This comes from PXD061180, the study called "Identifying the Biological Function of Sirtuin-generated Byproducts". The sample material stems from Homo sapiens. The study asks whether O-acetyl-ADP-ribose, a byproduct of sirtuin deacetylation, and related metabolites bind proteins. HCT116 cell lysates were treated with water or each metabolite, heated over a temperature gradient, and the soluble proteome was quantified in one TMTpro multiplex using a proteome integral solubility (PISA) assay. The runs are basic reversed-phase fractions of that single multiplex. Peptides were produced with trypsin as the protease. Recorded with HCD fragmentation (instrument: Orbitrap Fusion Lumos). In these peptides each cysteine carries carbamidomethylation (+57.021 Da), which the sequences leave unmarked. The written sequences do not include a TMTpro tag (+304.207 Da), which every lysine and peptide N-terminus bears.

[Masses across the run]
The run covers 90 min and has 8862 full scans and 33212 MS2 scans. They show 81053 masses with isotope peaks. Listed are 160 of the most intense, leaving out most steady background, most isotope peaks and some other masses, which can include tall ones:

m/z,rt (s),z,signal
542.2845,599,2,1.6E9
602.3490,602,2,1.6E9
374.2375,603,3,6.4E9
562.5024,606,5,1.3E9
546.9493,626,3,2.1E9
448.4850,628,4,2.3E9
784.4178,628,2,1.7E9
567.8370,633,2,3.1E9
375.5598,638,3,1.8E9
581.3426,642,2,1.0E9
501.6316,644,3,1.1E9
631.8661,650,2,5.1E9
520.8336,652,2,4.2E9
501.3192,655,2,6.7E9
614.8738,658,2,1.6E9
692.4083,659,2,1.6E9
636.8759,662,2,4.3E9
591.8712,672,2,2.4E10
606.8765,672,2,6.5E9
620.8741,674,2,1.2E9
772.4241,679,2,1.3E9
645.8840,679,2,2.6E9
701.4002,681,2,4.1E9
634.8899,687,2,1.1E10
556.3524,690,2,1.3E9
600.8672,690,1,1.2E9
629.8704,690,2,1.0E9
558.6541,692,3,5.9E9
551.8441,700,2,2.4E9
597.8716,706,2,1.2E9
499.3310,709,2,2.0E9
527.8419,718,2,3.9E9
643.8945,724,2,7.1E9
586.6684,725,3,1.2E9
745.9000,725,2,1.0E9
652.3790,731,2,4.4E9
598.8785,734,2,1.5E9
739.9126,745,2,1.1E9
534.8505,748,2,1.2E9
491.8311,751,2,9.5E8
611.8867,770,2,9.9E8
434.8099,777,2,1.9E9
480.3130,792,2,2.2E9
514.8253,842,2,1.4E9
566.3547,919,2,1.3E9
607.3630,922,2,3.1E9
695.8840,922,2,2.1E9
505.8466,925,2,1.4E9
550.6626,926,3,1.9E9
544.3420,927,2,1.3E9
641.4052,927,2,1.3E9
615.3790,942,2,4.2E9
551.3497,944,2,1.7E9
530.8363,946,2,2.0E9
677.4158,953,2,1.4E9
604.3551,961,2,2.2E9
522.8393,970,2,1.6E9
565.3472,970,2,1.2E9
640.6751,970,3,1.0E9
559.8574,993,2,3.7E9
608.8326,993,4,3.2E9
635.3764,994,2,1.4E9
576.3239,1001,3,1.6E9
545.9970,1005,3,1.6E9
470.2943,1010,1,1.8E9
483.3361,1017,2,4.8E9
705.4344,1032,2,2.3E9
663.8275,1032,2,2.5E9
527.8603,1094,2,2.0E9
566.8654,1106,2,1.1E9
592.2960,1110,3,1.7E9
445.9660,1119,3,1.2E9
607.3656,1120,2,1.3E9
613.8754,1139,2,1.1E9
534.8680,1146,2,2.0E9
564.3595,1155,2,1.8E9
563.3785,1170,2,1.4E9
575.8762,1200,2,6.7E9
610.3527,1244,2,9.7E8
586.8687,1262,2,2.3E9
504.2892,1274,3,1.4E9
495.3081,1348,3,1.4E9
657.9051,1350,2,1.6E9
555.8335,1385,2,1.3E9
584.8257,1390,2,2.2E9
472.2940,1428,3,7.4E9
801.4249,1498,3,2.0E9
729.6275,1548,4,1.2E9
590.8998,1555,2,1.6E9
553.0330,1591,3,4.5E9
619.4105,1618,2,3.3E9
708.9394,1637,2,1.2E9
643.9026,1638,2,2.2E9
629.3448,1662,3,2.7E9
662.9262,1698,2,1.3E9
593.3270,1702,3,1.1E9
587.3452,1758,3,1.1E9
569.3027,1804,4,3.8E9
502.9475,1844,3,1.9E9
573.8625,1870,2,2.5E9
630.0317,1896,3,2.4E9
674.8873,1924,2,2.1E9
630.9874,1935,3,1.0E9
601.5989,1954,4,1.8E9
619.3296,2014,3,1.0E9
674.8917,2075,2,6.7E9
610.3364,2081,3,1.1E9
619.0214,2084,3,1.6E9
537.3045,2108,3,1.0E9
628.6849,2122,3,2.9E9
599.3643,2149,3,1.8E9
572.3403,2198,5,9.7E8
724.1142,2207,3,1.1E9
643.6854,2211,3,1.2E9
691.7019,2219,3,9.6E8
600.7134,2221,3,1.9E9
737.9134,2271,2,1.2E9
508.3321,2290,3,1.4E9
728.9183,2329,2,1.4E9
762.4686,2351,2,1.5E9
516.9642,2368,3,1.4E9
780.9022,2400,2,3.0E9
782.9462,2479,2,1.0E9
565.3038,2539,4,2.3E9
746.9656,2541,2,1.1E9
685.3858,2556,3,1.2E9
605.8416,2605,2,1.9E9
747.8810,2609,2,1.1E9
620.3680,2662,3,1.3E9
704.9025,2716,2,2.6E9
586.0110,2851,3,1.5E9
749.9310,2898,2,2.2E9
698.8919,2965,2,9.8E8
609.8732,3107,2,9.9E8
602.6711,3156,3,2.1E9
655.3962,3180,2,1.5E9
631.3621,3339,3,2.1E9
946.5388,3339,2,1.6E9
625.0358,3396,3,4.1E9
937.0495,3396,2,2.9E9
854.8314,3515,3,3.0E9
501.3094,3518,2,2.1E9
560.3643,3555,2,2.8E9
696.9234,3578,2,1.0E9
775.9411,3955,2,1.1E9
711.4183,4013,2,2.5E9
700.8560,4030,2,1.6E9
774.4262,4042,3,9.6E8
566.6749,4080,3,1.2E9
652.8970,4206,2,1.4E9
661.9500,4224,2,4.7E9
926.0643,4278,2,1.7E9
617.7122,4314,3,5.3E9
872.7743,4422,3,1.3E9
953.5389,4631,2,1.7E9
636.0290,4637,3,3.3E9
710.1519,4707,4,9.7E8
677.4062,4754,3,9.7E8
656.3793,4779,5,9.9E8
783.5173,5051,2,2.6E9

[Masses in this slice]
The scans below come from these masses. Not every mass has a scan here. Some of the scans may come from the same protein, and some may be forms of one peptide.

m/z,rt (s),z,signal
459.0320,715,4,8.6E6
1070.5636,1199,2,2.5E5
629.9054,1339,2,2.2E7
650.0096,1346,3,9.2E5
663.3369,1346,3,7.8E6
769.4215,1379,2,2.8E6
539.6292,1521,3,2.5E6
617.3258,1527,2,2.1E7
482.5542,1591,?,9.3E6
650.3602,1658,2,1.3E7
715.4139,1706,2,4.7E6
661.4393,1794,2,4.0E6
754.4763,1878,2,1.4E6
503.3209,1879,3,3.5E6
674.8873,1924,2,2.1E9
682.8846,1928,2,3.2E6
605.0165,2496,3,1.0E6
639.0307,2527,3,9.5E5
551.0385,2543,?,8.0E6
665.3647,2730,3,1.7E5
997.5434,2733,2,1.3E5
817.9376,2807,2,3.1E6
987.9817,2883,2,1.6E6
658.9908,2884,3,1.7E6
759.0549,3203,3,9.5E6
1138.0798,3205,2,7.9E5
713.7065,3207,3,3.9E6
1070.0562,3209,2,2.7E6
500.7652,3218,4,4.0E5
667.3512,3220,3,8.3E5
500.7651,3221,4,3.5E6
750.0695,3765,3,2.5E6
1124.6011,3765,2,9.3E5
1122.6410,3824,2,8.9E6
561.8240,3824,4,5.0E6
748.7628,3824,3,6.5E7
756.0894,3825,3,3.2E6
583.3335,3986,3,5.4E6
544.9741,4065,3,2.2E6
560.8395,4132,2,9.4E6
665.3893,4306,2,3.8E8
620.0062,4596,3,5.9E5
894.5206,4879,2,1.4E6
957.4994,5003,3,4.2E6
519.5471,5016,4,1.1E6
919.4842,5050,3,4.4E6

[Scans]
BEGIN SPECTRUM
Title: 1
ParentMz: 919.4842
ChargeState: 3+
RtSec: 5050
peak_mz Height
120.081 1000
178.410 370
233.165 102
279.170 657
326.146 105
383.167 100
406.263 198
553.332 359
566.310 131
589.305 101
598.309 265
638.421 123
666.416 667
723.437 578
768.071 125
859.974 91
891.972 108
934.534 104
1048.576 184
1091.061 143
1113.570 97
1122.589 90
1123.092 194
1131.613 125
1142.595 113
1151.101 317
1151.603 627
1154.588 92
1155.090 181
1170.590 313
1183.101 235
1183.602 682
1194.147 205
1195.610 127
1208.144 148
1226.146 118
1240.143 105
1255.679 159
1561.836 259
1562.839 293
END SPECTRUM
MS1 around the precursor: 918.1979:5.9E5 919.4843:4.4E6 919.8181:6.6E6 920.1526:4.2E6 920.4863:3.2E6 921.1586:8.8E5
Ranked matches:
  TFIGPGGNM(+15.99)PGYLRPETAQGIFL (confidence 0.99)
Source protein: Glycine--tRNA ligase (GARS1, P41250)
What each peak is: 120.081 [imm F]; 279.170 [y2]; 326.146 [int(PGGN)]; 406.263 [b1]; 553.332 [b2]; 566.310 [y10^2+]; 638.421 [a3]; 666.416 [b3]; 723.437 [b4]; 934.534 [b7]; 1048.576 [b8]; 1131.613 [y10]; 1154.588 [b19^2+]; 1155.090 [b19^2+ isotope]; 1183.101 [b20^2+]; 1195.610 [b9]; 1561.836 [y14]; 1562.839 [y14 isotope]

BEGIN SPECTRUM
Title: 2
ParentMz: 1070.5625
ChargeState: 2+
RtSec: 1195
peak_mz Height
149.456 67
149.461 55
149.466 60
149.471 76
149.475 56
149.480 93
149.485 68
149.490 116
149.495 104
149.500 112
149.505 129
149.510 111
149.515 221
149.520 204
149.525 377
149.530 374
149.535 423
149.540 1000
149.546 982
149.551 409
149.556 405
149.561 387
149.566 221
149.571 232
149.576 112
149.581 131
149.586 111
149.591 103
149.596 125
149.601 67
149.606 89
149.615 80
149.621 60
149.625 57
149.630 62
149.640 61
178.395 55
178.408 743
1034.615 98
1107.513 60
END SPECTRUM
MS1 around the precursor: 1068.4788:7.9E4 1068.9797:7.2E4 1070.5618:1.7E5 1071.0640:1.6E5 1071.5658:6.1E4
Ranked matches:
  CSPGSPTDPNATLSK (confidence 0.60)
Source protein: Forkhead box protein J2 (FOXJ2, Q9P0K8), if the peptide is right
What each peak is: 1034.615 [y7]

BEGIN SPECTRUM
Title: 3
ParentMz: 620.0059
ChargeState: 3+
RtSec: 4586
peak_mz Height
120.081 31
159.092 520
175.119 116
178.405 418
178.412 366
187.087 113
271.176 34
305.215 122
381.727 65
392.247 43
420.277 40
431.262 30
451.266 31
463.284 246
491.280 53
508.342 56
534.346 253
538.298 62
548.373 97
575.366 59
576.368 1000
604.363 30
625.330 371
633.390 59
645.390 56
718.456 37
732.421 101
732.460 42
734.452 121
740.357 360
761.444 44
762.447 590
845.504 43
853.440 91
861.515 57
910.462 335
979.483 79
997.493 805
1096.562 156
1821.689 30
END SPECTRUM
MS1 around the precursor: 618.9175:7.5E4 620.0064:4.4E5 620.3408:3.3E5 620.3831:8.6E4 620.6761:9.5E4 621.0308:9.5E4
Ranked matches:
  SALWVSGLDSSYLR (confidence 0.99)
Source protein: Gigaxonin (GAN, Q9H2C0)
What each peak is: 159.092 [imm W]; 175.119 [y1]; 271.176 [y2-17]; 305.215 [intact tag]; 392.247 [b1]; 451.266 [y3]; 463.284 [b2]; 538.298 [y4]; 548.373 [a3]; 576.368 [b3]; 625.330 [y5]; 734.452 [a4]; 740.357 [y6]; 762.447 [b4]; 853.440 [y7]; 861.515 [b5]; 910.462 [y8]; 979.483 [y9-18]; 997.493 [y9]; 1096.562 [y10]

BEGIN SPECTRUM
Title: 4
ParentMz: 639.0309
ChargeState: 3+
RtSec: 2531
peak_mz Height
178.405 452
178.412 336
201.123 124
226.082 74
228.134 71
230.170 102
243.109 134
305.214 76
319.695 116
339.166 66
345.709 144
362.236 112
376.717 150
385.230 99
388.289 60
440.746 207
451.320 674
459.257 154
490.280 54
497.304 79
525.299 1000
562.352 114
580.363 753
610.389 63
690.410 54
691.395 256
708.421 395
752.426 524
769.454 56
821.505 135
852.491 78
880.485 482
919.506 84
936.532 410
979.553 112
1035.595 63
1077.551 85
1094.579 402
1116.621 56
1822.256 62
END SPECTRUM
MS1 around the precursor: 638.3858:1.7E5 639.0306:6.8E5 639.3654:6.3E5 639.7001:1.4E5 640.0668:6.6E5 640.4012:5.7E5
Ranked matches:
  GYLNQVDLQEK (confidence 0.99)
Source protein: Tetratricopeptide repeat protein 12 (TTC12, Q9H892)
What each peak is: 228.134 [int(LN)]; 243.109 [int(NQ)]; 305.214 [intact tag]; 345.709 [y3-18^2+]; 362.236 [b1]; 451.320 [y1]; 497.304 [a2]; 525.299 [b2]; 562.352 [y2-18]; 580.363 [y2]; 610.389 [a3]; 690.410 [y3-18]; 691.395 [y3-17]; 708.421 [y3]; 752.426 [b4]; 821.505 [y4]; 852.491 [a5]; 880.485 [b5]; 919.506 [y5-17]; 936.532 [y5]; 979.553 [b6]; 1035.595 [y6]; 1077.551 [b7-17]; 1094.579 [b7]

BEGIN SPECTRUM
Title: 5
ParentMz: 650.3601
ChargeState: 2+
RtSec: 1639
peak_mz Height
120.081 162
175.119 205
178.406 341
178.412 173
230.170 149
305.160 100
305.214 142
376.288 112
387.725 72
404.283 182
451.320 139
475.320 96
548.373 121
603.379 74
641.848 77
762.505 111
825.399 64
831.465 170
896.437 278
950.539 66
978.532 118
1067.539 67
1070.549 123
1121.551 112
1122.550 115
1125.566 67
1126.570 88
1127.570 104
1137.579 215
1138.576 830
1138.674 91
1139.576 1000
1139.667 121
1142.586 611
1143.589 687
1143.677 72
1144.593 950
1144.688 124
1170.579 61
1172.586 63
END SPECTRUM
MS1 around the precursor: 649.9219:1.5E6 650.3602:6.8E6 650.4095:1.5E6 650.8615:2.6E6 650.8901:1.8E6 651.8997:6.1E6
Ranked matches:
  VAQNGGFFR (confidence 0.99)
Source protein: N-acetylglucosamine-1-phosphodiester alpha-N-acetylglucosaminidase (NAGPA, Q9UK23)
What each peak is: 120.081 [imm F]; 175.119 [y1]; 305.160 [y2-17]; 305.214 [intact tag]; 376.288 [a1]; 404.283 [b1]; 475.320 [b2]; 603.379 [b3]; 641.848 [p-17^2+]; 825.399 [y7]; 831.465 [b6]; 896.437 [y8]; 950.539 [a7]; 978.532 [b7]

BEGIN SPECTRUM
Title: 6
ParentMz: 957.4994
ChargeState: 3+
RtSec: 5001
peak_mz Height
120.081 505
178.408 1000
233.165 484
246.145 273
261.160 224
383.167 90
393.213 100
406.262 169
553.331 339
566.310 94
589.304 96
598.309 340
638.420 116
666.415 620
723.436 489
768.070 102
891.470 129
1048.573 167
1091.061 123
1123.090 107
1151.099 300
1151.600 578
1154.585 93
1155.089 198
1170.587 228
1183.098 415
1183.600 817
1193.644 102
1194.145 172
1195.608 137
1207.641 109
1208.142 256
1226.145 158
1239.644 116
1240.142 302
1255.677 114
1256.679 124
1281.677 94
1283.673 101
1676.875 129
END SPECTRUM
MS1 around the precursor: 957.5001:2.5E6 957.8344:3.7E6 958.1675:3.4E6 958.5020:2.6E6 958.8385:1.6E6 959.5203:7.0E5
Compared with scan 1, this peptide measures about 114.05 Da heavier. The peaks in common include that scan's b1, b2, b3, b4, b8, b9, b19^2+ and b20^2+. Shifted by that mass: scan 1's y2 to 393.213 (y3 here).
Ranked matches:
  TFIGPGGNM(+15.99)PGYLRPETAQGIFLN (confidence 0.90)
Source protein: Glycine--tRNA ligase (GARS1, P41250)
What each peak is: 120.081 [imm F]; 246.145 [y2]; 393.213 [y3]; 406.262 [b1]; 553.331 [b2]; 638.420 [a3]; 666.415 [b3]; 723.436 [b4]; 891.470 [b14^2+]; 1048.573 [b8]; 1154.585 [b19^2+]; 1155.089 [b19^2+ isotope]; 1183.098 [b20^2+]; 1183.600 [b20^2+ isotope]; 1195.608 [b9]; 1239.644 [b21^2+]; 1240.142 [b21^2+ isotope]

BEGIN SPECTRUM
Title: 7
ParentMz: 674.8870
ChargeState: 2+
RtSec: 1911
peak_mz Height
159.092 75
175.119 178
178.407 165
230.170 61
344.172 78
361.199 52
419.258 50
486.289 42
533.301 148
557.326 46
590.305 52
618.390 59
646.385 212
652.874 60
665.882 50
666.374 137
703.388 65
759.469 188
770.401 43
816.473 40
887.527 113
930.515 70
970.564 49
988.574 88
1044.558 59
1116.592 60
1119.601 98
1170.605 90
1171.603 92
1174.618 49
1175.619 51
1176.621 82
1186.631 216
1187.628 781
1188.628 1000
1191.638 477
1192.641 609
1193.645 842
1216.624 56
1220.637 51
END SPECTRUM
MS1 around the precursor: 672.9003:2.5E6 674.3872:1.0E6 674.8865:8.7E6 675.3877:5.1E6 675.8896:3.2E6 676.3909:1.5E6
Ranked matches:
  NNIIQTWR (confidence 0.99)
Source protein: Glycine--tRNA ligase (GARS1, P41250)
What each peak is: 159.092 [imm W]; 175.119 [y1]; 344.172 [y2-17]; 361.199 [y2]; 419.258 [b1]; 533.301 [b2]; 590.305 [y4]; 618.390 [a3]; 646.385 [b3]; 665.882 [p-18^2+]; 666.374 [p-17^2+]; 703.388 [y5]; 759.469 [b4]; 816.473 [y6]; 887.527 [b5]; 930.515 [y7]; 970.564 [b6-18]; 988.574 [b6]

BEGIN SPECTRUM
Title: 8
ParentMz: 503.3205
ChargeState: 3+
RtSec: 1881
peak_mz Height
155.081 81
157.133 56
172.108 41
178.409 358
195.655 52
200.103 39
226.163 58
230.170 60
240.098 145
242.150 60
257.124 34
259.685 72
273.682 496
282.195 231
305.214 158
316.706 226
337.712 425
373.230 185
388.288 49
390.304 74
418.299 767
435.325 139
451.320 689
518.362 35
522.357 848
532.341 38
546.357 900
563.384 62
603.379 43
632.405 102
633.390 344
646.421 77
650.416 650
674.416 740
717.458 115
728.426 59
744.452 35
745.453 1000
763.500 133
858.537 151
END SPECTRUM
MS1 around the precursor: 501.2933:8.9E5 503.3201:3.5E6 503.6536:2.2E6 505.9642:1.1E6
Ranked matches:
  LQQAIQAK (confidence 0.99)
Source protein: Ataxin-1 (ATXN1, P54253)
What each peak is: 172.108 [int(QA-28)]; 200.103 [int(QA)]; 226.163 [y1^2+]; 242.150 [int(IQ)]; 257.124 [int(QQ)]; 305.214 [intact tag]; 390.304 [a1]; 418.299 [b1]; 451.320 [y1]; 518.362 [a2]; 522.357 [y2]; 546.357 [b2]; 632.405 [y3-18]; 633.390 [y3-17]; 646.421 [a3]; 650.416 [y3]; 674.416 [b3]; 717.458 [a4]; 728.426 [b4-17]; 745.453 [b4]; 763.500 [y4]; 858.537 [b5]

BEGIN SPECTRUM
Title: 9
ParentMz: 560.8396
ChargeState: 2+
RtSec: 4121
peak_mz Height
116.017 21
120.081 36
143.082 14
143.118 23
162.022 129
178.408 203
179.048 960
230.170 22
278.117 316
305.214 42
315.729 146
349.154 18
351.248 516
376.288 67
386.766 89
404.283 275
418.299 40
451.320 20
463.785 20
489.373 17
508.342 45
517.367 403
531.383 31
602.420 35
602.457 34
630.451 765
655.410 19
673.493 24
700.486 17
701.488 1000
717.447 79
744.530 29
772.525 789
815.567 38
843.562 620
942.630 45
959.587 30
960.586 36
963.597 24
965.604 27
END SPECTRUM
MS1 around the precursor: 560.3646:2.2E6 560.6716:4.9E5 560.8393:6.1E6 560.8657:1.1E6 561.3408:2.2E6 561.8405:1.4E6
Ranked matches: none found

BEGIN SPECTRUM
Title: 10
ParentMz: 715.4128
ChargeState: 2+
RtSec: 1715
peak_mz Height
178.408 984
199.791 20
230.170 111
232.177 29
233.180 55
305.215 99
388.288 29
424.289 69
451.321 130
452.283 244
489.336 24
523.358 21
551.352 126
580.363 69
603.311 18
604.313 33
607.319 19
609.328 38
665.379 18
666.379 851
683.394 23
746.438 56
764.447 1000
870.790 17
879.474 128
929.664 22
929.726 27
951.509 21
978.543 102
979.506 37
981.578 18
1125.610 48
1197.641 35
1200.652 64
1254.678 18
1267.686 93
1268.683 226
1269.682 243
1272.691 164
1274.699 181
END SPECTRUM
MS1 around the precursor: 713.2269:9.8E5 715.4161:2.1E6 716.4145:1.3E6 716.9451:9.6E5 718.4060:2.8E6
Ranked matches:
  FVDPSEK (confidence 0.98)
Source protein: Glycine--tRNA ligase (GARS1, P41250)
What each peak is: 305.215 [intact tag]; 424.289 [a1]; 451.321 [y1]; 452.283 [b1]; 523.358 [a2]; 551.352 [b2]; 580.363 [y2]; 666.379 [b3]; 746.438 [y4-18]; 764.447 [y4]; 879.474 [y5]; 951.509 [a6]; 978.543 [y6]; 979.506 [b6]

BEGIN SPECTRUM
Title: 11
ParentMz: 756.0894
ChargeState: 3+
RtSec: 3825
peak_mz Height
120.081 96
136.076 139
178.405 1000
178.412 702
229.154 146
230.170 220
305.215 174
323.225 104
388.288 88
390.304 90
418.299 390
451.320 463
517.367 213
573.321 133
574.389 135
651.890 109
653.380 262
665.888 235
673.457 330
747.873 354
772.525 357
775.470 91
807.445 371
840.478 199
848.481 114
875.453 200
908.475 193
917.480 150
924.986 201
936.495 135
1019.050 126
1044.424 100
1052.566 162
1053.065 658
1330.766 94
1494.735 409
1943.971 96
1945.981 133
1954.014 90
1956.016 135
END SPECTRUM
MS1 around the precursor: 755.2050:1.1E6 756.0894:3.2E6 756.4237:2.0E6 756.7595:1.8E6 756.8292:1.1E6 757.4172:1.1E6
Ranked matches:
  LVGVVPGPVGEPADSDK + a sodium ion in place of a proton (+21.982 Da) (site open) (confidence 0.90)
Source protein: Probable cysteine--tRNA ligase, mitochondrial (CARS2, Q9HA77)
What each peak is: 305.215 [intact tag]; 390.304 [a1]; 418.299 [b1]; 451.320 [y1]; 517.367 [b2]; 574.389 [b3]; 653.380 [y3]; 673.457 [b4]; 747.873 [y12^2+]; 772.525 [b5]; 875.453 [y15^2+]; 924.986 [y16^2+]; 936.495 [y6]; 1330.766 [b11]; 1494.735 [y12]

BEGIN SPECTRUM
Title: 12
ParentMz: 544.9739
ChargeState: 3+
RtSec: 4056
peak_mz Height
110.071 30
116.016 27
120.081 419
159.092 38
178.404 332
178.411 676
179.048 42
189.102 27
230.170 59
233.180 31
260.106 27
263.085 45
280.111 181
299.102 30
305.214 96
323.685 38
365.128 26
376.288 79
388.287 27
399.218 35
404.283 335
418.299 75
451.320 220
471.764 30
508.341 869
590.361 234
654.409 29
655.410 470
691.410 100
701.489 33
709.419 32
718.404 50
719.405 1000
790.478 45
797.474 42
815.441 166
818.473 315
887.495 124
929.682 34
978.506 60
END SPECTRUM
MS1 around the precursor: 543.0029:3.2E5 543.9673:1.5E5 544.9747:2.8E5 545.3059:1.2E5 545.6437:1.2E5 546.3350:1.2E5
Ranked matches:
  VWEVCFGK (confidence 0.99)
Source protein: Transducin beta-like protein 2 (TBL2, Q9Y4P3)
What each peak is: 120.081 [imm F]; 159.092 [imm W]; 260.106 [int(VC)]; 305.214 [intact tag]; 365.128 [int(CFG)]; 376.288 [a1]; 404.283 [b1]; 451.320 [y1]; 508.341 [y2]; 590.361 [b2]; 655.410 [y3]; 691.410 [a3]; 719.405 [b3]; 790.478 [a4]; 815.441 [y4]; 818.473 [b4]; 978.506 [b5]

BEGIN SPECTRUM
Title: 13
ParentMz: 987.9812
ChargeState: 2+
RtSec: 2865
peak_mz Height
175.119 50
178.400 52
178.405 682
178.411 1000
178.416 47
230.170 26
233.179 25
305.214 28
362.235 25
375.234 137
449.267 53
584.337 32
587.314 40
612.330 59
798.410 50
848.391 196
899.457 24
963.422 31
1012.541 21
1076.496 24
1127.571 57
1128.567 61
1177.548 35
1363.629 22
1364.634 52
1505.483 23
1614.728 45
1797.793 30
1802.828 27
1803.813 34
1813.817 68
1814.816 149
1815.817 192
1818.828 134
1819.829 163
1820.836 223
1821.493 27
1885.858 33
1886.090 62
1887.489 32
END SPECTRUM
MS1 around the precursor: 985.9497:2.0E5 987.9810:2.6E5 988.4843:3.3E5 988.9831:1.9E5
Ranked matches:
  GSYWTIDTCPDISR (confidence 0.99)
Source protein: Forkhead box protein J2 (FOXJ2, Q9P0K8)
What each peak is: 175.119 [y1]; 305.214 [intact tag]; 362.235 [b1]; 375.234 [y3]; 449.267 [b2]; 584.337 [a3]; 587.314 [y5]; 612.330 [b3]; 798.410 [b4]; 848.391 [y7]; 899.457 [b5]; 963.422 [y8]; 1012.541 [b6]; 1076.496 [y9]; 1127.571 [b7]; 1128.567 [b7 isotope]; 1177.548 [y10]; 1363.629 [y11]

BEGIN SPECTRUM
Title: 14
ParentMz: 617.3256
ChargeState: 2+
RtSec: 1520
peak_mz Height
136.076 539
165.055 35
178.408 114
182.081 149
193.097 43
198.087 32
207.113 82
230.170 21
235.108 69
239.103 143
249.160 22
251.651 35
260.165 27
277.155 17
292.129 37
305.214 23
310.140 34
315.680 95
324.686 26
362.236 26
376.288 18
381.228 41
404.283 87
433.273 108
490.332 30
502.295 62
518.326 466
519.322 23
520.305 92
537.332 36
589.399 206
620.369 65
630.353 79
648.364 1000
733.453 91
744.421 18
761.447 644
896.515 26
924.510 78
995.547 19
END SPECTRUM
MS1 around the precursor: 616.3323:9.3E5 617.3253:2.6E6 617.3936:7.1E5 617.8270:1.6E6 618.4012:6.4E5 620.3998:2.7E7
Ranked matches: unknown

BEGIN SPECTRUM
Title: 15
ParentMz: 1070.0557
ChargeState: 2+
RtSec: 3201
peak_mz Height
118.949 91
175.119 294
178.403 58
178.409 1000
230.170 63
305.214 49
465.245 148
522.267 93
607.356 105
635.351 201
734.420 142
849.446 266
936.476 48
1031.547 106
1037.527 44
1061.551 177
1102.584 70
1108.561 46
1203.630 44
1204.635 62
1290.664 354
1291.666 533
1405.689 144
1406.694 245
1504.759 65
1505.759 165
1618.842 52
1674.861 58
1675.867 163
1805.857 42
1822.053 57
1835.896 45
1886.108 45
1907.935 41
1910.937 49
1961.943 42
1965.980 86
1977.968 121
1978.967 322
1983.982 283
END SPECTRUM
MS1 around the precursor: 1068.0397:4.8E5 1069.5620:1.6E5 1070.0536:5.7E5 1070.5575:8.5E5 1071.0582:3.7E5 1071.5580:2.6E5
Ranked matches:
  CGLVDSTAGGSVASGILDR (confidence 0.99)
Source protein: Protein PRR14L (PRR14L, Q5THK1)
What each peak is: 175.119 [y1]; 305.214 [intact tag]; 465.245 [b1]; 522.267 [b2]; 607.356 [a3]; 635.351 [b3]; 734.420 [b4]; 849.446 [b5]; 936.476 [b6]; 1031.547 [y11]; 1037.527 [b7]; 1061.551 [p-17^2+]; 1102.584 [y12]; 1108.561 [b8]; 1203.630 [y13]; 1204.635 [y13 isotope]; 1290.664 [y14]; 1291.666 [y14 isotope]; 1405.689 [y15]; 1406.694 [y15 isotope]; 1504.759 [y16]; 1674.861 [y18]

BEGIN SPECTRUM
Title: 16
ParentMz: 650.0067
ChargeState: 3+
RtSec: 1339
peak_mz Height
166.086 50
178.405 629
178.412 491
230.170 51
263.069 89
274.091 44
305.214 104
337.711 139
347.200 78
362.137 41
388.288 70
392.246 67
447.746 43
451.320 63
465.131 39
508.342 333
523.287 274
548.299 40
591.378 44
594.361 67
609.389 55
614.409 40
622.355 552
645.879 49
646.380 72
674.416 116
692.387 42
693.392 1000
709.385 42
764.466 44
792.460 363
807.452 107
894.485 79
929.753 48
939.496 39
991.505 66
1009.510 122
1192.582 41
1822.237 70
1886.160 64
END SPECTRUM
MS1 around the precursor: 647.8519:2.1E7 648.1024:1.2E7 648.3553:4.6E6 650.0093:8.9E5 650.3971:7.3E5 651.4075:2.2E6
Ranked matches:
  SMVAVM(+15.99)DSDT(-18.01)TGK (confidence 0.70)
  SMVAVM(+15.99)DSDTT(-18.01)GK (confidence 0.10)
  SMVAVM(+15.99)DSD(-18.01)TTGK (confidence 0.05)
The doubt is over which residue is modified.
Source protein: Calpain small subunit 1 (CAPNS1, P04632)
What each peak is, taking the likeliest candidate: 263.069 [int(M(+15.99)D)]; 305.214 [intact tag]; 337.711 [y4-18^2+]; 362.137 [int(VM(+15.99)D)]; 392.246 [b1]; 447.746 [y6^2+]; 451.320 [y1]; 465.131 [int(M(+15.99)DSD)]; 508.342 [y2]; 523.287 [b2]; 591.378 [y3-18]; 594.361 [a3]; 609.389 [y3]; 622.355 [b3]; 674.416 [y4-18]; 693.392 [b4]; 764.466 [a5]; 792.460 [b5]; 807.452 [y5]; 894.485 [y6]; 939.496 [b6]; 991.505 [y7-18]; 1009.510 [y7]; 1192.582 [b9-64]

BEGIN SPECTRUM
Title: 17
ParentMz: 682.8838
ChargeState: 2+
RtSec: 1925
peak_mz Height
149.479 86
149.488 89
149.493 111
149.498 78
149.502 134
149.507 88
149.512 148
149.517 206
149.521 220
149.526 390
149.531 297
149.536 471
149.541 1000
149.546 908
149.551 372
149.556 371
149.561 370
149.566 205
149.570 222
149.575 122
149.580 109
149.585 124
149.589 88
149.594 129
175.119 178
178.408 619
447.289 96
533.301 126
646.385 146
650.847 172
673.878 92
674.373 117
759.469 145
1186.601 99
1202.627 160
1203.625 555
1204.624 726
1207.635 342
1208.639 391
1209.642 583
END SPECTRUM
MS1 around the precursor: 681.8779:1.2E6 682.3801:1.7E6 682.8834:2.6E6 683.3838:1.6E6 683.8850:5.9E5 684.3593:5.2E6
Ranked matches:
  NNIIQTW(+15.99)R (confidence 0.40)
Source protein: Glycine--tRNA ligase (GARS1, P41250), if the peptide is right
What each peak is: 175.119 [y1]; 533.301 [b2]; 646.385 [b3]; 673.878 [p-18^2+]; 674.373 [p-17^2+]; 759.469 [b4]

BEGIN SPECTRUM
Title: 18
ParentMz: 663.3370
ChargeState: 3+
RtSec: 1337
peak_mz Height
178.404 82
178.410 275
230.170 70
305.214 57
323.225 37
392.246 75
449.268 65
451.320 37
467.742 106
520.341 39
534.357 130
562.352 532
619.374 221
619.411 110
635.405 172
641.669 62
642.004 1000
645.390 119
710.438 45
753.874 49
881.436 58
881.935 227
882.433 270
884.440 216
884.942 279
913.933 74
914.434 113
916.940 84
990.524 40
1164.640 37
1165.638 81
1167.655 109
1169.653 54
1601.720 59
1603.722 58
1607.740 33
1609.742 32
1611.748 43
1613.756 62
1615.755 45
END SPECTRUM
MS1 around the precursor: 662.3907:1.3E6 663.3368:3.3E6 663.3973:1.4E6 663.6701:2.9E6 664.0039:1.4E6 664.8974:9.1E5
Ranked matches:
  SM(+15.99)VAVMDSDTTGK and a sodium ion in place of a proton (+21.982 Da), position not fixed by the fragments (confidence 0.20)
  SMVAVM(+15.99)DSDTTGK with a sodium ion in place of a proton (+21.982 Da); the site is not settled (confidence 0.15)
The doubt is over which residue is modified.
Source protein: Calpain small subunit 1 (CAPNS1, P04632), if the peptide is right
What each peak is, taking the likeliest candidate: 305.214 [intact tag]; 392.246 [b1]; 451.320 [y1]; 467.742 [y6^2+]; 642.004 [p-64^3+]; 645.390 [b4-64]; 710.438 [y4]; 990.524 [b7-64]

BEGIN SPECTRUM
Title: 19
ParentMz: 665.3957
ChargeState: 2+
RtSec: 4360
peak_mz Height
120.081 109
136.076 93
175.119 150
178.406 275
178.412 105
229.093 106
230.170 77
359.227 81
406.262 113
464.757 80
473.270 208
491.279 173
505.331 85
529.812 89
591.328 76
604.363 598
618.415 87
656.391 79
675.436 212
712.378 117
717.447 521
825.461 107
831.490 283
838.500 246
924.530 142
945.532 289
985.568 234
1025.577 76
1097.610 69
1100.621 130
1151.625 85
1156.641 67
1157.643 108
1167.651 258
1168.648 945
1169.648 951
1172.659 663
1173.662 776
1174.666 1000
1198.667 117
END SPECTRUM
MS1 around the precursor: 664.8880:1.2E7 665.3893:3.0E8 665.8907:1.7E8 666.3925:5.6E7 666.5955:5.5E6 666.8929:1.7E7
Ranked matches:
  TVLGYFIGR (confidence 0.99)
Source protein: Glycine--tRNA ligase (GARS1, P41250)
What each peak is: 120.081 [imm F]; 136.076 [imm Y]; 175.119 [y1]; 406.262 [b1]; 505.331 [b2]; 618.415 [b3]; 656.391 [p-18^2+]; 675.436 [b4]; 712.378 [y6]; 825.461 [y7]; 838.500 [b5]; 924.530 [y8]; 985.568 [b6]

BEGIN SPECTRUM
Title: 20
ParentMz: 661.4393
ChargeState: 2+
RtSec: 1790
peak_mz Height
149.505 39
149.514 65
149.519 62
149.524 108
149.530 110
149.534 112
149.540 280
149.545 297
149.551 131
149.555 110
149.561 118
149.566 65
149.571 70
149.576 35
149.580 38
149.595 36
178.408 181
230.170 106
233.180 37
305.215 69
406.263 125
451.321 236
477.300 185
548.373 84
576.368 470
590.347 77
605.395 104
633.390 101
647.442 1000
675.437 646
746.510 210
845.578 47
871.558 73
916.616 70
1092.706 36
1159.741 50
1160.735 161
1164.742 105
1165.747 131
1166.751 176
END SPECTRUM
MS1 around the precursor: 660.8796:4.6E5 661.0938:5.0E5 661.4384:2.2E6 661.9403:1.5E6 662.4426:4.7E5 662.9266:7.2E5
Ranked matches:
  TVAVPVK (confidence 0.45)
  TAVVPVK (confidence 0.35)
The order of two neighbouring residues is in doubt.
Source protein: Transmembrane protein 132D (TMEM132D, Q14C87), if the peptide is right
What each peak is, taking the likeliest candidate: 305.215 [intact tag]; 406.263 [b1]; 451.321 [y1]; 548.373 [a3]; 576.368 [b3]; 647.442 [y3]; 675.437 [b4]; 746.510 [y4]; 871.558 [b6]; 916.616 [y6]

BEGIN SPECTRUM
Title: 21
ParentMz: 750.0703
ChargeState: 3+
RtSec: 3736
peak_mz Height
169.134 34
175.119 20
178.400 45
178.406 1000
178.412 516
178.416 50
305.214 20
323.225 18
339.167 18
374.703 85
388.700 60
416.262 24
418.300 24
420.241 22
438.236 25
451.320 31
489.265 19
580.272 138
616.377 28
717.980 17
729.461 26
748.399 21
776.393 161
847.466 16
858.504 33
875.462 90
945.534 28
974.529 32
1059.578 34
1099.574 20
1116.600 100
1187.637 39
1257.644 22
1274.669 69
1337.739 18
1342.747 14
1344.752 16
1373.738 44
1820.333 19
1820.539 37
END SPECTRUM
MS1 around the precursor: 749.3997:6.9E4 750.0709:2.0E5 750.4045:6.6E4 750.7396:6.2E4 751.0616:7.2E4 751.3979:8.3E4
Ranked matches:
  DCPVVVSAGNSELSLQLR (confidence 0.99)
Source protein: Sorting nexin-17 (SNX17, Q15036)
What each peak is: 175.119 [y1]; 305.214 [intact tag]; 416.262 [y3]; 420.241 [b1]; 580.272 [b2]; 616.377 [y5]; 729.461 [y6]; 748.399 [a4]; 776.393 [b4]; 847.466 [a5]; 858.504 [y7]; 875.462 [b5]; 945.534 [y8]; 974.529 [b6]; 1059.578 [y9]; 1099.574 [y10-17]; 1116.600 [y10]; 1187.637 [y11]; 1257.644 [y12-17]; 1274.669 [y12]; 1373.738 [y13]

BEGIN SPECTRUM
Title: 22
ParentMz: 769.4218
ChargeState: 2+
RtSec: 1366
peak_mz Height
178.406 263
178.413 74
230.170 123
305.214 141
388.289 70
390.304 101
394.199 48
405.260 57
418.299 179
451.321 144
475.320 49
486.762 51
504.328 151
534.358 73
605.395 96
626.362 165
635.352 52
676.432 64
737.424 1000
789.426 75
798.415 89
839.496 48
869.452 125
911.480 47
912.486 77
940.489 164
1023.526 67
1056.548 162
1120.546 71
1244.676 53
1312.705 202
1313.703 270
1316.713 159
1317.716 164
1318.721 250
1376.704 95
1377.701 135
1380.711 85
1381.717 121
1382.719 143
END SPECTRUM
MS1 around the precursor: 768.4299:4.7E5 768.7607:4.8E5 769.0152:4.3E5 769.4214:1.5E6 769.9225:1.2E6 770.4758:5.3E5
Ranked matches:
  IGCYAAM(+15.99)K (confidence 0.99)
Source protein: Gigaxonin (GAN, Q9H2C0)
What each peak is: 305.214 [intact tag]; 390.304 [a1]; 418.299 [b1]; 451.321 [y1]; 475.320 [b2]; 534.358 [y2-64]; 605.395 [y3-64]; 635.352 [b3]; 676.432 [y4-64]; 737.424 [p-64^2+]; 798.415 [b4]; 839.496 [y5-64]; 869.452 [b5]; 940.489 [b6]; 1023.526 [b7-64]; 1056.548 [y7-64]; 1120.546 [y7]

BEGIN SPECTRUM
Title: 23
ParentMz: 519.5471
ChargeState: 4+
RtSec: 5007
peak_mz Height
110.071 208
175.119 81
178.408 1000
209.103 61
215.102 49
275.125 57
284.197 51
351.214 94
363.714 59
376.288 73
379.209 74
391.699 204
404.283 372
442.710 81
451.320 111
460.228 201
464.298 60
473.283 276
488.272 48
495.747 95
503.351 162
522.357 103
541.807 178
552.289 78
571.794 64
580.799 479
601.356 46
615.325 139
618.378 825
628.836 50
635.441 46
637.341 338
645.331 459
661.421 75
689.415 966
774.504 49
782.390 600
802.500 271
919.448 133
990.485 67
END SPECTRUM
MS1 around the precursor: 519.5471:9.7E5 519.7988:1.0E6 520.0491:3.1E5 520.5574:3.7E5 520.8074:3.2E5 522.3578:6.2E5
Ranked matches:
  VVDAILGLAHHGN(+0.98)GQLR (confidence 0.95)
Source protein: Probable cysteine--tRNA ligase, mitochondrial (CARS2, Q9HA77)
What each peak is: 110.071 [imm H]; 175.119 [y1]; 209.103 [int(AH)]; 215.102 [int(VD)]; 275.125 [int(HH)]; 284.197 [int(ILG)]; 376.288 [a1]; 379.209 [int(GLAH)]; 391.699 [y7^2+]; 404.283 [b1]; 460.228 [y8^2+]; 473.283 [y4]; 495.747 [y9^2+]; 503.351 [b2]; 552.289 [y10^2+]; 580.799 [y11^2+]; 618.378 [b3]; 637.341 [y12^2+]; 645.331 [y6]; 661.421 [a4]; 689.415 [b4]; 774.504 [a5]; 782.390 [y7]; 802.500 [b5]; 919.448 [y8]; 990.485 [y9]

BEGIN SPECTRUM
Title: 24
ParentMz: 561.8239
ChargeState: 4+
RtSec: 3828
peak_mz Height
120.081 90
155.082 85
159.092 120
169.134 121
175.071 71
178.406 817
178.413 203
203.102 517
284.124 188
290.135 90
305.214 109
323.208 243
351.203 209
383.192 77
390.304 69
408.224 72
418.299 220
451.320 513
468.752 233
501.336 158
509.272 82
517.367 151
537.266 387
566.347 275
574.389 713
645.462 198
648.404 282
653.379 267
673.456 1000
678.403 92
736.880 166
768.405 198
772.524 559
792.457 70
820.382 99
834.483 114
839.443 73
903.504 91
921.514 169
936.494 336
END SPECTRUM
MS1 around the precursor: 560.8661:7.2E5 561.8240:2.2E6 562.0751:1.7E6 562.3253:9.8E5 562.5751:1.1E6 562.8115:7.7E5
Compared with scan 11, the neutral mass is about 21.98 Da lighter. Shared peaks include scan 11's b1, b2, b3, b4, b5, y1, y3 and y6. Moved by the same mass, divided by the ion's charge: scan 11's y12^2+ to 736.880.
Ranked matches:
  LVGVVPGPVGEPADSDK (confidence 0.99)
Source protein: Probable cysteine--tRNA ligase, mitochondrial (CARS2, Q9HA77)
What each peak is: 155.082 [int(PG)]; 284.124 [int(GEP)]; 305.214 [intact tag]; 351.203 [int(VPGP)]; 383.192 [int(PVGE)]; 390.304 [a1]; 408.224 [int(PGPVG)]; 418.299 [b1]; 451.320 [y1]; 468.752 [y6^2+]; 517.367 [b2]; 537.266 [int(PGPVGE)]; 566.347 [y2]; 574.389 [b3]; 645.462 [a4]; 653.379 [y3]; 673.456 [b4]; 736.880 [y12^2+]; 768.405 [y4]; 772.524 [b5]; 839.443 [y5]; 936.494 [y6]

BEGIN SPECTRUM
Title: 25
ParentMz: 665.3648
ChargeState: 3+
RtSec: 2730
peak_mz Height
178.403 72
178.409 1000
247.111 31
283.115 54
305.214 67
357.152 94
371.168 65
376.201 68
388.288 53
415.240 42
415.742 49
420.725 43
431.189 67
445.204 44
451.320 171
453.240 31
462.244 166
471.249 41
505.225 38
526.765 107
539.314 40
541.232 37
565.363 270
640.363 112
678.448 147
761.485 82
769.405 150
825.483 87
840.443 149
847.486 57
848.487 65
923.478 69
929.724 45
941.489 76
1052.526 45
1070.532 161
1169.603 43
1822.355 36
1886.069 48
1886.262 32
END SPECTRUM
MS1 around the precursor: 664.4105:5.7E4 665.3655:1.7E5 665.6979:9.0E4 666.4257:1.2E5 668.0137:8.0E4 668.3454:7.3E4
Ranked matches:
  SFTEATEVM(+15.99)LNK (confidence 0.99)
Source protein: Protein PRR14L (PRR14L, Q5THK1)
What each peak is: 305.214 [intact tag]; 451.320 [y1]; 539.314 [b2]; 565.363 [y2]; 640.363 [b3]; 678.448 [y3]; 761.485 [y4-64]; 769.405 [b4]; 825.483 [y4]; 840.443 [b5]; 923.478 [b6-18]; 941.489 [b6]; 1052.526 [b7-18]; 1070.532 [b7]; 1169.603 [b8]

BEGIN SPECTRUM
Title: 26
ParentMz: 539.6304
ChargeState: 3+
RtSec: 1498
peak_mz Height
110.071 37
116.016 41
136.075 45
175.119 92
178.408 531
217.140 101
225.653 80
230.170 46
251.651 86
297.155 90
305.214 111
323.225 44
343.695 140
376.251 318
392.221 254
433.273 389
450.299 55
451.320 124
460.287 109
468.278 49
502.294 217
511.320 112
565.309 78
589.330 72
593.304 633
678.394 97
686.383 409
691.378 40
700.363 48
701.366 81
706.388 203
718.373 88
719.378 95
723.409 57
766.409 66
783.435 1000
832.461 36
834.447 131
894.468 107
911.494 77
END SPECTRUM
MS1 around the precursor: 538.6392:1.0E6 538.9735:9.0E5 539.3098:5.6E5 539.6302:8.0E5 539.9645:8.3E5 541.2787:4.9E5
Ranked matches:
  QCLQPPEATLR (confidence 0.99)
Source protein: N-acetylglucosamine-1-phosphodiester alpha-N-acetylglucosaminidase (NAGPA, Q9UK23)
What each peak is: 175.119 [y1]; 305.214 [intact tag]; 343.695 [y6^2+]; 392.221 [y7^2+]; 433.273 [b1]; 460.287 [y4]; 565.309 [a2]; 589.330 [y5]; 593.304 [b2]; 678.394 [a3]; 686.383 [y6]; 706.388 [b3]; 766.409 [y7-17]; 783.435 [y7]; 834.447 [b4]; 894.468 [y8-17]; 911.494 [y8]

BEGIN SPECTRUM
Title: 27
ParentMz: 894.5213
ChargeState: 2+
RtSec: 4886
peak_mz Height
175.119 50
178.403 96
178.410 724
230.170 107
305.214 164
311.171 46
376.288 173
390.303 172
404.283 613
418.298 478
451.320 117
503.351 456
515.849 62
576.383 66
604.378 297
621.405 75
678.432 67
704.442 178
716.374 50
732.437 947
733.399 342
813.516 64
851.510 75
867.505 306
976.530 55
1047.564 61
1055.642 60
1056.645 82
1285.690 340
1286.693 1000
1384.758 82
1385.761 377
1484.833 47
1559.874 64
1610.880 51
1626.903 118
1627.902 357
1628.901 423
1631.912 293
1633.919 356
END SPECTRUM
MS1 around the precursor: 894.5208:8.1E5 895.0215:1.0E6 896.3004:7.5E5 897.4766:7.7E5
Ranked matches:
  VVPNVIEPSFGLGR (confidence 0.85)
Source protein: Glycine--tRNA ligase (GARS1, P41250)
What each peak is: 175.119 [y1]; 305.214 [intact tag]; 311.171 [int(VPN)]; 376.288 [a1]; 404.283 [b1]; 503.351 [b2]; 716.374 [y7-17]; 733.399 [y7]; 813.516 [b5]; 1055.642 [b7]; 1285.690 [y12]; 1384.758 [y13]

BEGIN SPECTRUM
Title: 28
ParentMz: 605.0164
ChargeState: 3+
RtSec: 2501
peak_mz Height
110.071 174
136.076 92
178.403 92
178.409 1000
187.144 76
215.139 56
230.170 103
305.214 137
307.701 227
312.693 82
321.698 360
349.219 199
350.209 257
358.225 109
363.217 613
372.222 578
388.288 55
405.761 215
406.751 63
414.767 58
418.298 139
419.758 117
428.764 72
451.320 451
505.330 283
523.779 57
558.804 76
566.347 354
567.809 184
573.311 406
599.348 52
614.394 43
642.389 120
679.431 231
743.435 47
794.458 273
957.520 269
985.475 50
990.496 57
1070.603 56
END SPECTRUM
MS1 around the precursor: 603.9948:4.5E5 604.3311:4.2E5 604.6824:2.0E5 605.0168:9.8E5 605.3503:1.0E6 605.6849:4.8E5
Ranked matches:
  ISHTLYDLDK (confidence 0.99)
Source protein: Cryptochrome-1 (CRY1, Q16526)
What each peak is: 110.071 [imm H]; 136.076 [imm Y]; 187.144 [int(TL-28)]; 215.139 [int(TL)]; 305.214 [intact tag]; 312.693 [b3-18^2+]; 321.698 [b3^2+]; 363.217 [b4-18^2+]; 372.222 [b4^2+]; 418.298 [b1]; 419.758 [b5-18^2+]; 428.764 [b5^2+]; 451.320 [y1]; 505.330 [b2]; 558.804 [b7-18^2+]; 566.347 [y2]; 567.809 [b7^2+]; 614.394 [a3]; 642.389 [b3]; 679.431 [y3]; 743.435 [b4]; 794.458 [y4]; 957.520 [y5]; 1070.603 [y6]

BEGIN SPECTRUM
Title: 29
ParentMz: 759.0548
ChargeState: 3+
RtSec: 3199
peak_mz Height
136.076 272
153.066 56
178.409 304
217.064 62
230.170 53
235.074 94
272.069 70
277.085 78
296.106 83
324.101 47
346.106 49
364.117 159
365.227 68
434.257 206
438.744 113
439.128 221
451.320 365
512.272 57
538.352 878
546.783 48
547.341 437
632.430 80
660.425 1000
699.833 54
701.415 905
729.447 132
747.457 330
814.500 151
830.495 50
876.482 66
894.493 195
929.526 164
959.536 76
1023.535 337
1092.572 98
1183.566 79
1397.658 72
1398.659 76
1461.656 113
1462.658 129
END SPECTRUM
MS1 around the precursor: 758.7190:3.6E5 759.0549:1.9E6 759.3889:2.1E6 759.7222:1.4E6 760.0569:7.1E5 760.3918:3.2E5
Ranked matches:
  ELISM(+15.99)ECYDIYSK (confidence 0.99)
Source protein: Gigaxonin (GAN, Q9H2C0)
What each peak is: 136.076 [imm Y]; 217.064 [int(SM(+15.99)-18)]; 235.074 [int(SM(+15.99))]; 277.085 [int(M(+15.99)E)]; 296.106 [int(CY-28)]; 324.101 [int(CY)]; 346.106 [int(SM(+15.99)E-18)]; 364.117 [int(SM(+15.99)E)]; 434.257 [b1]; 439.128 [int(CYD)]; 451.320 [y1]; 538.352 [y2]; 547.341 [b2]; 632.430 [a3]; 660.425 [b3]; 701.415 [y3]; 729.447 [b4-18]; 747.457 [b4]; 814.500 [y4]; 830.495 [b5-64]; 876.482 [b5-18]; 894.493 [b5]; 929.526 [y5]; 959.536 [b6-64]; 1023.535 [b6]; 1183.566 [b7]; 1397.658 [b9-64]; 1398.659 [b9-64 isotope]; 1461.656 [b9]; 1462.658 [b9 isotope]

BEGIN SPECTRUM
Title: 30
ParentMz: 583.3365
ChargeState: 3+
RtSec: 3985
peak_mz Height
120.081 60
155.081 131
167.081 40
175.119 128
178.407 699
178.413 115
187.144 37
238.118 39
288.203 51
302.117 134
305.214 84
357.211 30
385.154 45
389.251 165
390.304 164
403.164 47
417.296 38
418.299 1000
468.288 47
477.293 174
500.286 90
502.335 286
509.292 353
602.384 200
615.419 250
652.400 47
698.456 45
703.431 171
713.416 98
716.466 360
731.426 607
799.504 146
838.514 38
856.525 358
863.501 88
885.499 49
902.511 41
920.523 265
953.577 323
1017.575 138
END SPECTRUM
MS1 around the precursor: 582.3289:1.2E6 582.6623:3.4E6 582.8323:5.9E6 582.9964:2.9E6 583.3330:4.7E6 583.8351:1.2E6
Ranked matches:
  LPSEPGM(+15.99)TLLTIR (confidence 0.99)
Source protein: Axin interactor, dorsalization-associated protein (AIDA, Q96BJ3)
What each peak is: 155.081 [int(PG)]; 175.119 [y1]; 288.203 [y2]; 302.117 [int(PGM(+15.99))]; 305.214 [intact tag]; 389.251 [y3]; 390.304 [a1]; 403.164 [int(PGM(+15.99)T)]; 418.299 [b1]; 477.293 [y9-64^2+]; 500.286 [y9-18^2+]; 502.335 [y4]; 509.292 [y9^2+]; 602.384 [b3]; 615.419 [y5]; 698.456 [y6-18]; 703.431 [a4]; 713.416 [b4-18]; 716.466 [y6]; 731.426 [b4]; 799.504 [y7-64]; 856.525 [y8-64]; 863.501 [y7]; 885.499 [b6]; 902.511 [y8-18]; 920.523 [y8]; 953.577 [y9-64]; 1017.575 [y9]

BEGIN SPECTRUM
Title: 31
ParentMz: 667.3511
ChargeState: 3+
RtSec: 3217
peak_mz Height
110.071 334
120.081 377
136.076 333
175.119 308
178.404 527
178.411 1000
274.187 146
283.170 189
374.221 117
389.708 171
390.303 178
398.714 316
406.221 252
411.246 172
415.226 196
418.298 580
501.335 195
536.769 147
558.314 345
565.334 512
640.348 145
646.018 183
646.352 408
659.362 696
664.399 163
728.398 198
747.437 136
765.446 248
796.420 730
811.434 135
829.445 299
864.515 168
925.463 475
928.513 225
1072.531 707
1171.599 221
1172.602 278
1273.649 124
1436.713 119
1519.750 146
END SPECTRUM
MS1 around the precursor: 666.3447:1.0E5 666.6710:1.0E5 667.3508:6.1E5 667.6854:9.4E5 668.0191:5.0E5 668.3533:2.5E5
Ranked matches:
  IM(+15.99)YTVFEHTFHVR (confidence 0.99)
Source protein: Glycine--tRNA ligase (GARS1, P41250)
What each peak is: 110.071 [imm H]; 120.081 [imm F]; 136.076 [imm Y]; 175.119 [y1]; 274.187 [y2]; 389.708 [y6-18^2+]; 390.303 [a1]; 398.714 [y6^2+]; 411.246 [y3]; 418.298 [b1]; 501.335 [b2-64]; 536.769 [y8^2+]; 558.314 [y4]; 565.334 [b2]; 646.018 [p-64^3+]; 646.352 [p-64^3+ isotope]; 659.362 [y5]; 664.399 [b3-64]; 728.398 [b3]; 765.446 [b4-64]; 796.420 [y6]; 811.434 [b4-18]; 829.445 [b4]; 864.515 [b5-64]; 925.463 [y7]; 928.513 [b5]; 1072.531 [y8]; 1171.599 [y9]; 1172.602 [y9 isotope]

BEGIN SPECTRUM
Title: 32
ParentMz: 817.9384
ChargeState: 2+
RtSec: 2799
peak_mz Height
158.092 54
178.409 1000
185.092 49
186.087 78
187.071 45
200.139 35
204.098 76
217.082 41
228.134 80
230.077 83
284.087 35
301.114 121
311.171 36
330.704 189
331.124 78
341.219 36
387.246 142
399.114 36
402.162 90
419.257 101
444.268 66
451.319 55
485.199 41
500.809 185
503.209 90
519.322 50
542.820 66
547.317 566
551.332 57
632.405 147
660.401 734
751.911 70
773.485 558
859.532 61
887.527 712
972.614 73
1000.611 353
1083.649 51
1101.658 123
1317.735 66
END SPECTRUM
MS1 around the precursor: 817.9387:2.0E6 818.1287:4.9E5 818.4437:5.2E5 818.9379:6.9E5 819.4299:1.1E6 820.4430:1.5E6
Ranked matches:
  NQILNLTTDNAN (confidence 0.99)
Source protein: Keratin, type I cytoskeletal 10 (KRT10, P13645) (or a close relative), a common contaminant
What each peak is: 186.087 [y2-18]; 187.071 [y2-17]; 200.139 [int(LN-28)]; 204.098 [y2]; 217.082 [int(TD)]; 228.134 [int(LN)]; 230.077 [int(DN)]; 301.114 [y3-17]; 331.124 [int(TDN)]; 341.219 [int(ILN)]; 402.162 [int(TDNA)]; 419.257 [b1]; 519.322 [a2]; 547.317 [b2]; 632.405 [a3]; 660.401 [b3]; 773.485 [b4]; 859.532 [a5]; 887.527 [b5]; 972.614 [a6]; 1000.611 [b6]; 1083.649 [b7-18]; 1101.658 [b7]; 1317.735 [b9]

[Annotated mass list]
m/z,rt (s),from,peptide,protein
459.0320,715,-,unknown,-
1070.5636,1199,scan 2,CSPGSPTDPNATLSK (uncertain),"FOXJ2, if the peptide is right"
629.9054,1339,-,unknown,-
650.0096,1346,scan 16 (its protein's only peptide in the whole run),SMVAVM(+15.99)DSDT(-18.01)TGK (site uncertain),CAPNS1 (rests on one peptide)
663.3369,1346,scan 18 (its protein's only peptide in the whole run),SM(+15.99)VAVMDSDTTGK with a sodium ion in place of a proton (+21.982 Da) (unlocalised) (only a guess),"CAPNS1, if the peptide is right (rests on one peptide)"
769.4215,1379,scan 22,IGCYAAM(+15.99)K,GAN
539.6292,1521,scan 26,QCLQPPEATLR,NAGPA
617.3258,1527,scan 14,unknown,-
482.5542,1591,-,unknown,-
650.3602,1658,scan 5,VAQNGGFFR,NAGPA
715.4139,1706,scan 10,FVDPSEK,GARS1
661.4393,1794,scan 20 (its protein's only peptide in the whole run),TVAVPVK (only a guess),"TMEM132D, if the peptide is right (rests on one peptide)"
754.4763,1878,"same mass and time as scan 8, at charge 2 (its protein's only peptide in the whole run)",LQQAIQAK,ATXN1 (rests on one peptide)
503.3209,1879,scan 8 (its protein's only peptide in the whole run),LQQAIQAK,ATXN1 (rests on one peptide)
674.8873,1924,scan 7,NNIIQTWR,GARS1
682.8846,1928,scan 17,NNIIQTW(+15.99)R (only a guess),"GARS1, if the peptide is right"
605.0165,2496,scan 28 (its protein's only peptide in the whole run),ISHTLYDLDK,CRY1 (rests on one peptide)
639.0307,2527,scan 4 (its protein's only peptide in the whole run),GYLNQVDLQEK,TTC12 (rests on one peptide)
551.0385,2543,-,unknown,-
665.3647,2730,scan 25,SFTEATEVM(+15.99)LNK,PRR14L
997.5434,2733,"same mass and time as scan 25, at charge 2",SFTEATEVM(+15.99)LNK,PRR14L
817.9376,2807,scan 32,NQILNLTTDNAN,"KRT10 (or a close relative), a contaminant"
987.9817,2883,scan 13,GSYWTIDTCPDISR,FOXJ2
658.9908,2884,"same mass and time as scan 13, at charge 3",GSYWTIDTCPDISR,FOXJ2
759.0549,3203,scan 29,ELISM(+15.99)ECYDIYSK,GAN
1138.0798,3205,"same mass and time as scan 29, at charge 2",ELISM(+15.99)ECYDIYSK,GAN
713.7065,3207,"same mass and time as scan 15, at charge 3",CGLVDSTAGGSVASGILDR,PRR14L
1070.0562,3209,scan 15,CGLVDSTAGGSVASGILDR,PRR14L
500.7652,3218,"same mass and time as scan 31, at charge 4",IM(+15.99)YTVFEHTFHVR,GARS1
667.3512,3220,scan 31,IM(+15.99)YTVFEHTFHVR,GARS1
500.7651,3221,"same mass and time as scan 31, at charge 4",IM(+15.99)YTVFEHTFHVR,GARS1
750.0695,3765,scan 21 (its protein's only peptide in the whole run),DCPVVVSAGNSELSLQLR,SNX17 (rests on one peptide)
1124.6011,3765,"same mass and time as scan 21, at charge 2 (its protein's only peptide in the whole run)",DCPVVVSAGNSELSLQLR,SNX17 (rests on one peptide)
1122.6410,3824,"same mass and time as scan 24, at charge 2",LVGVVPGPVGEPADSDK,CARS2
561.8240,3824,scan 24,LVGVVPGPVGEPADSDK,CARS2
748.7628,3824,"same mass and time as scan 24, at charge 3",LVGVVPGPVGEPADSDK,CARS2
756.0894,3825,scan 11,LVGVVPGPVGEPADSDK + a sodium ion in place of a proton (+21.982 Da) (site open),CARS2
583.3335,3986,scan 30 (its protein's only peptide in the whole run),LPSEPGM(+15.99)TLLTIR,AIDA (rests on one peptide)
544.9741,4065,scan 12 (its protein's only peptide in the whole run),VWEVCFGK,TBL2 (rests on one peptide)
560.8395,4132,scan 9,unknown,-
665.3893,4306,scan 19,TVLGYFIGR,GARS1
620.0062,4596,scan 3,SALWVSGLDSSYLR,GAN
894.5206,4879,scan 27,VVPNVIEPSFGLGR,GARS1
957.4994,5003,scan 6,TFIGPGGNM(+15.99)PGYLRPETAQGIFLN,GARS1
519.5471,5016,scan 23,VVDAILGLAHHGN(+0.98)GQLR,CARS2
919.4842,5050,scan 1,TFIGPGGNM(+15.99)PGYLRPETAQGIFL,GARS1

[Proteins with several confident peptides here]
- Scans 1, 6, 7, 10, 19, 27 and 31: 7 peptides of Glycine--tRNA ligase (GARS1, P41250). These scans cover residues 159-166, 284-307, 354-360, 404-412 and 570-596 of its 739 residues. Scan 17 may belong here too.
- Scans 3, 22 and 29: 3 peptides of Gigaxonin (GAN, Q9H2C0). These scans cover residues 219-232, 387-399 and 413-420 of its 597 residues.
- Scans 5 and 26: 2 peptides of N-acetylglucosamine-1-phosphodiester alpha-N-acetylglucosaminidase (NAGPA, Q9UK23). These scans cover residues 134-142 and 428-438 of its 515 residues.
- Scans 11, 23 and 24: 2 peptides of Probable cysteine--tRNA ligase, mitochondrial (CARS2, Q9HA77). These scans cover residues 207-223 and 419-435 of its 564 residues.
- Scans 15 and 25: 2 peptides of Protein PRR14L (PRR14L, Q5THK1). These scans cover residues 92-110 and 463-474 of its 2151 residues.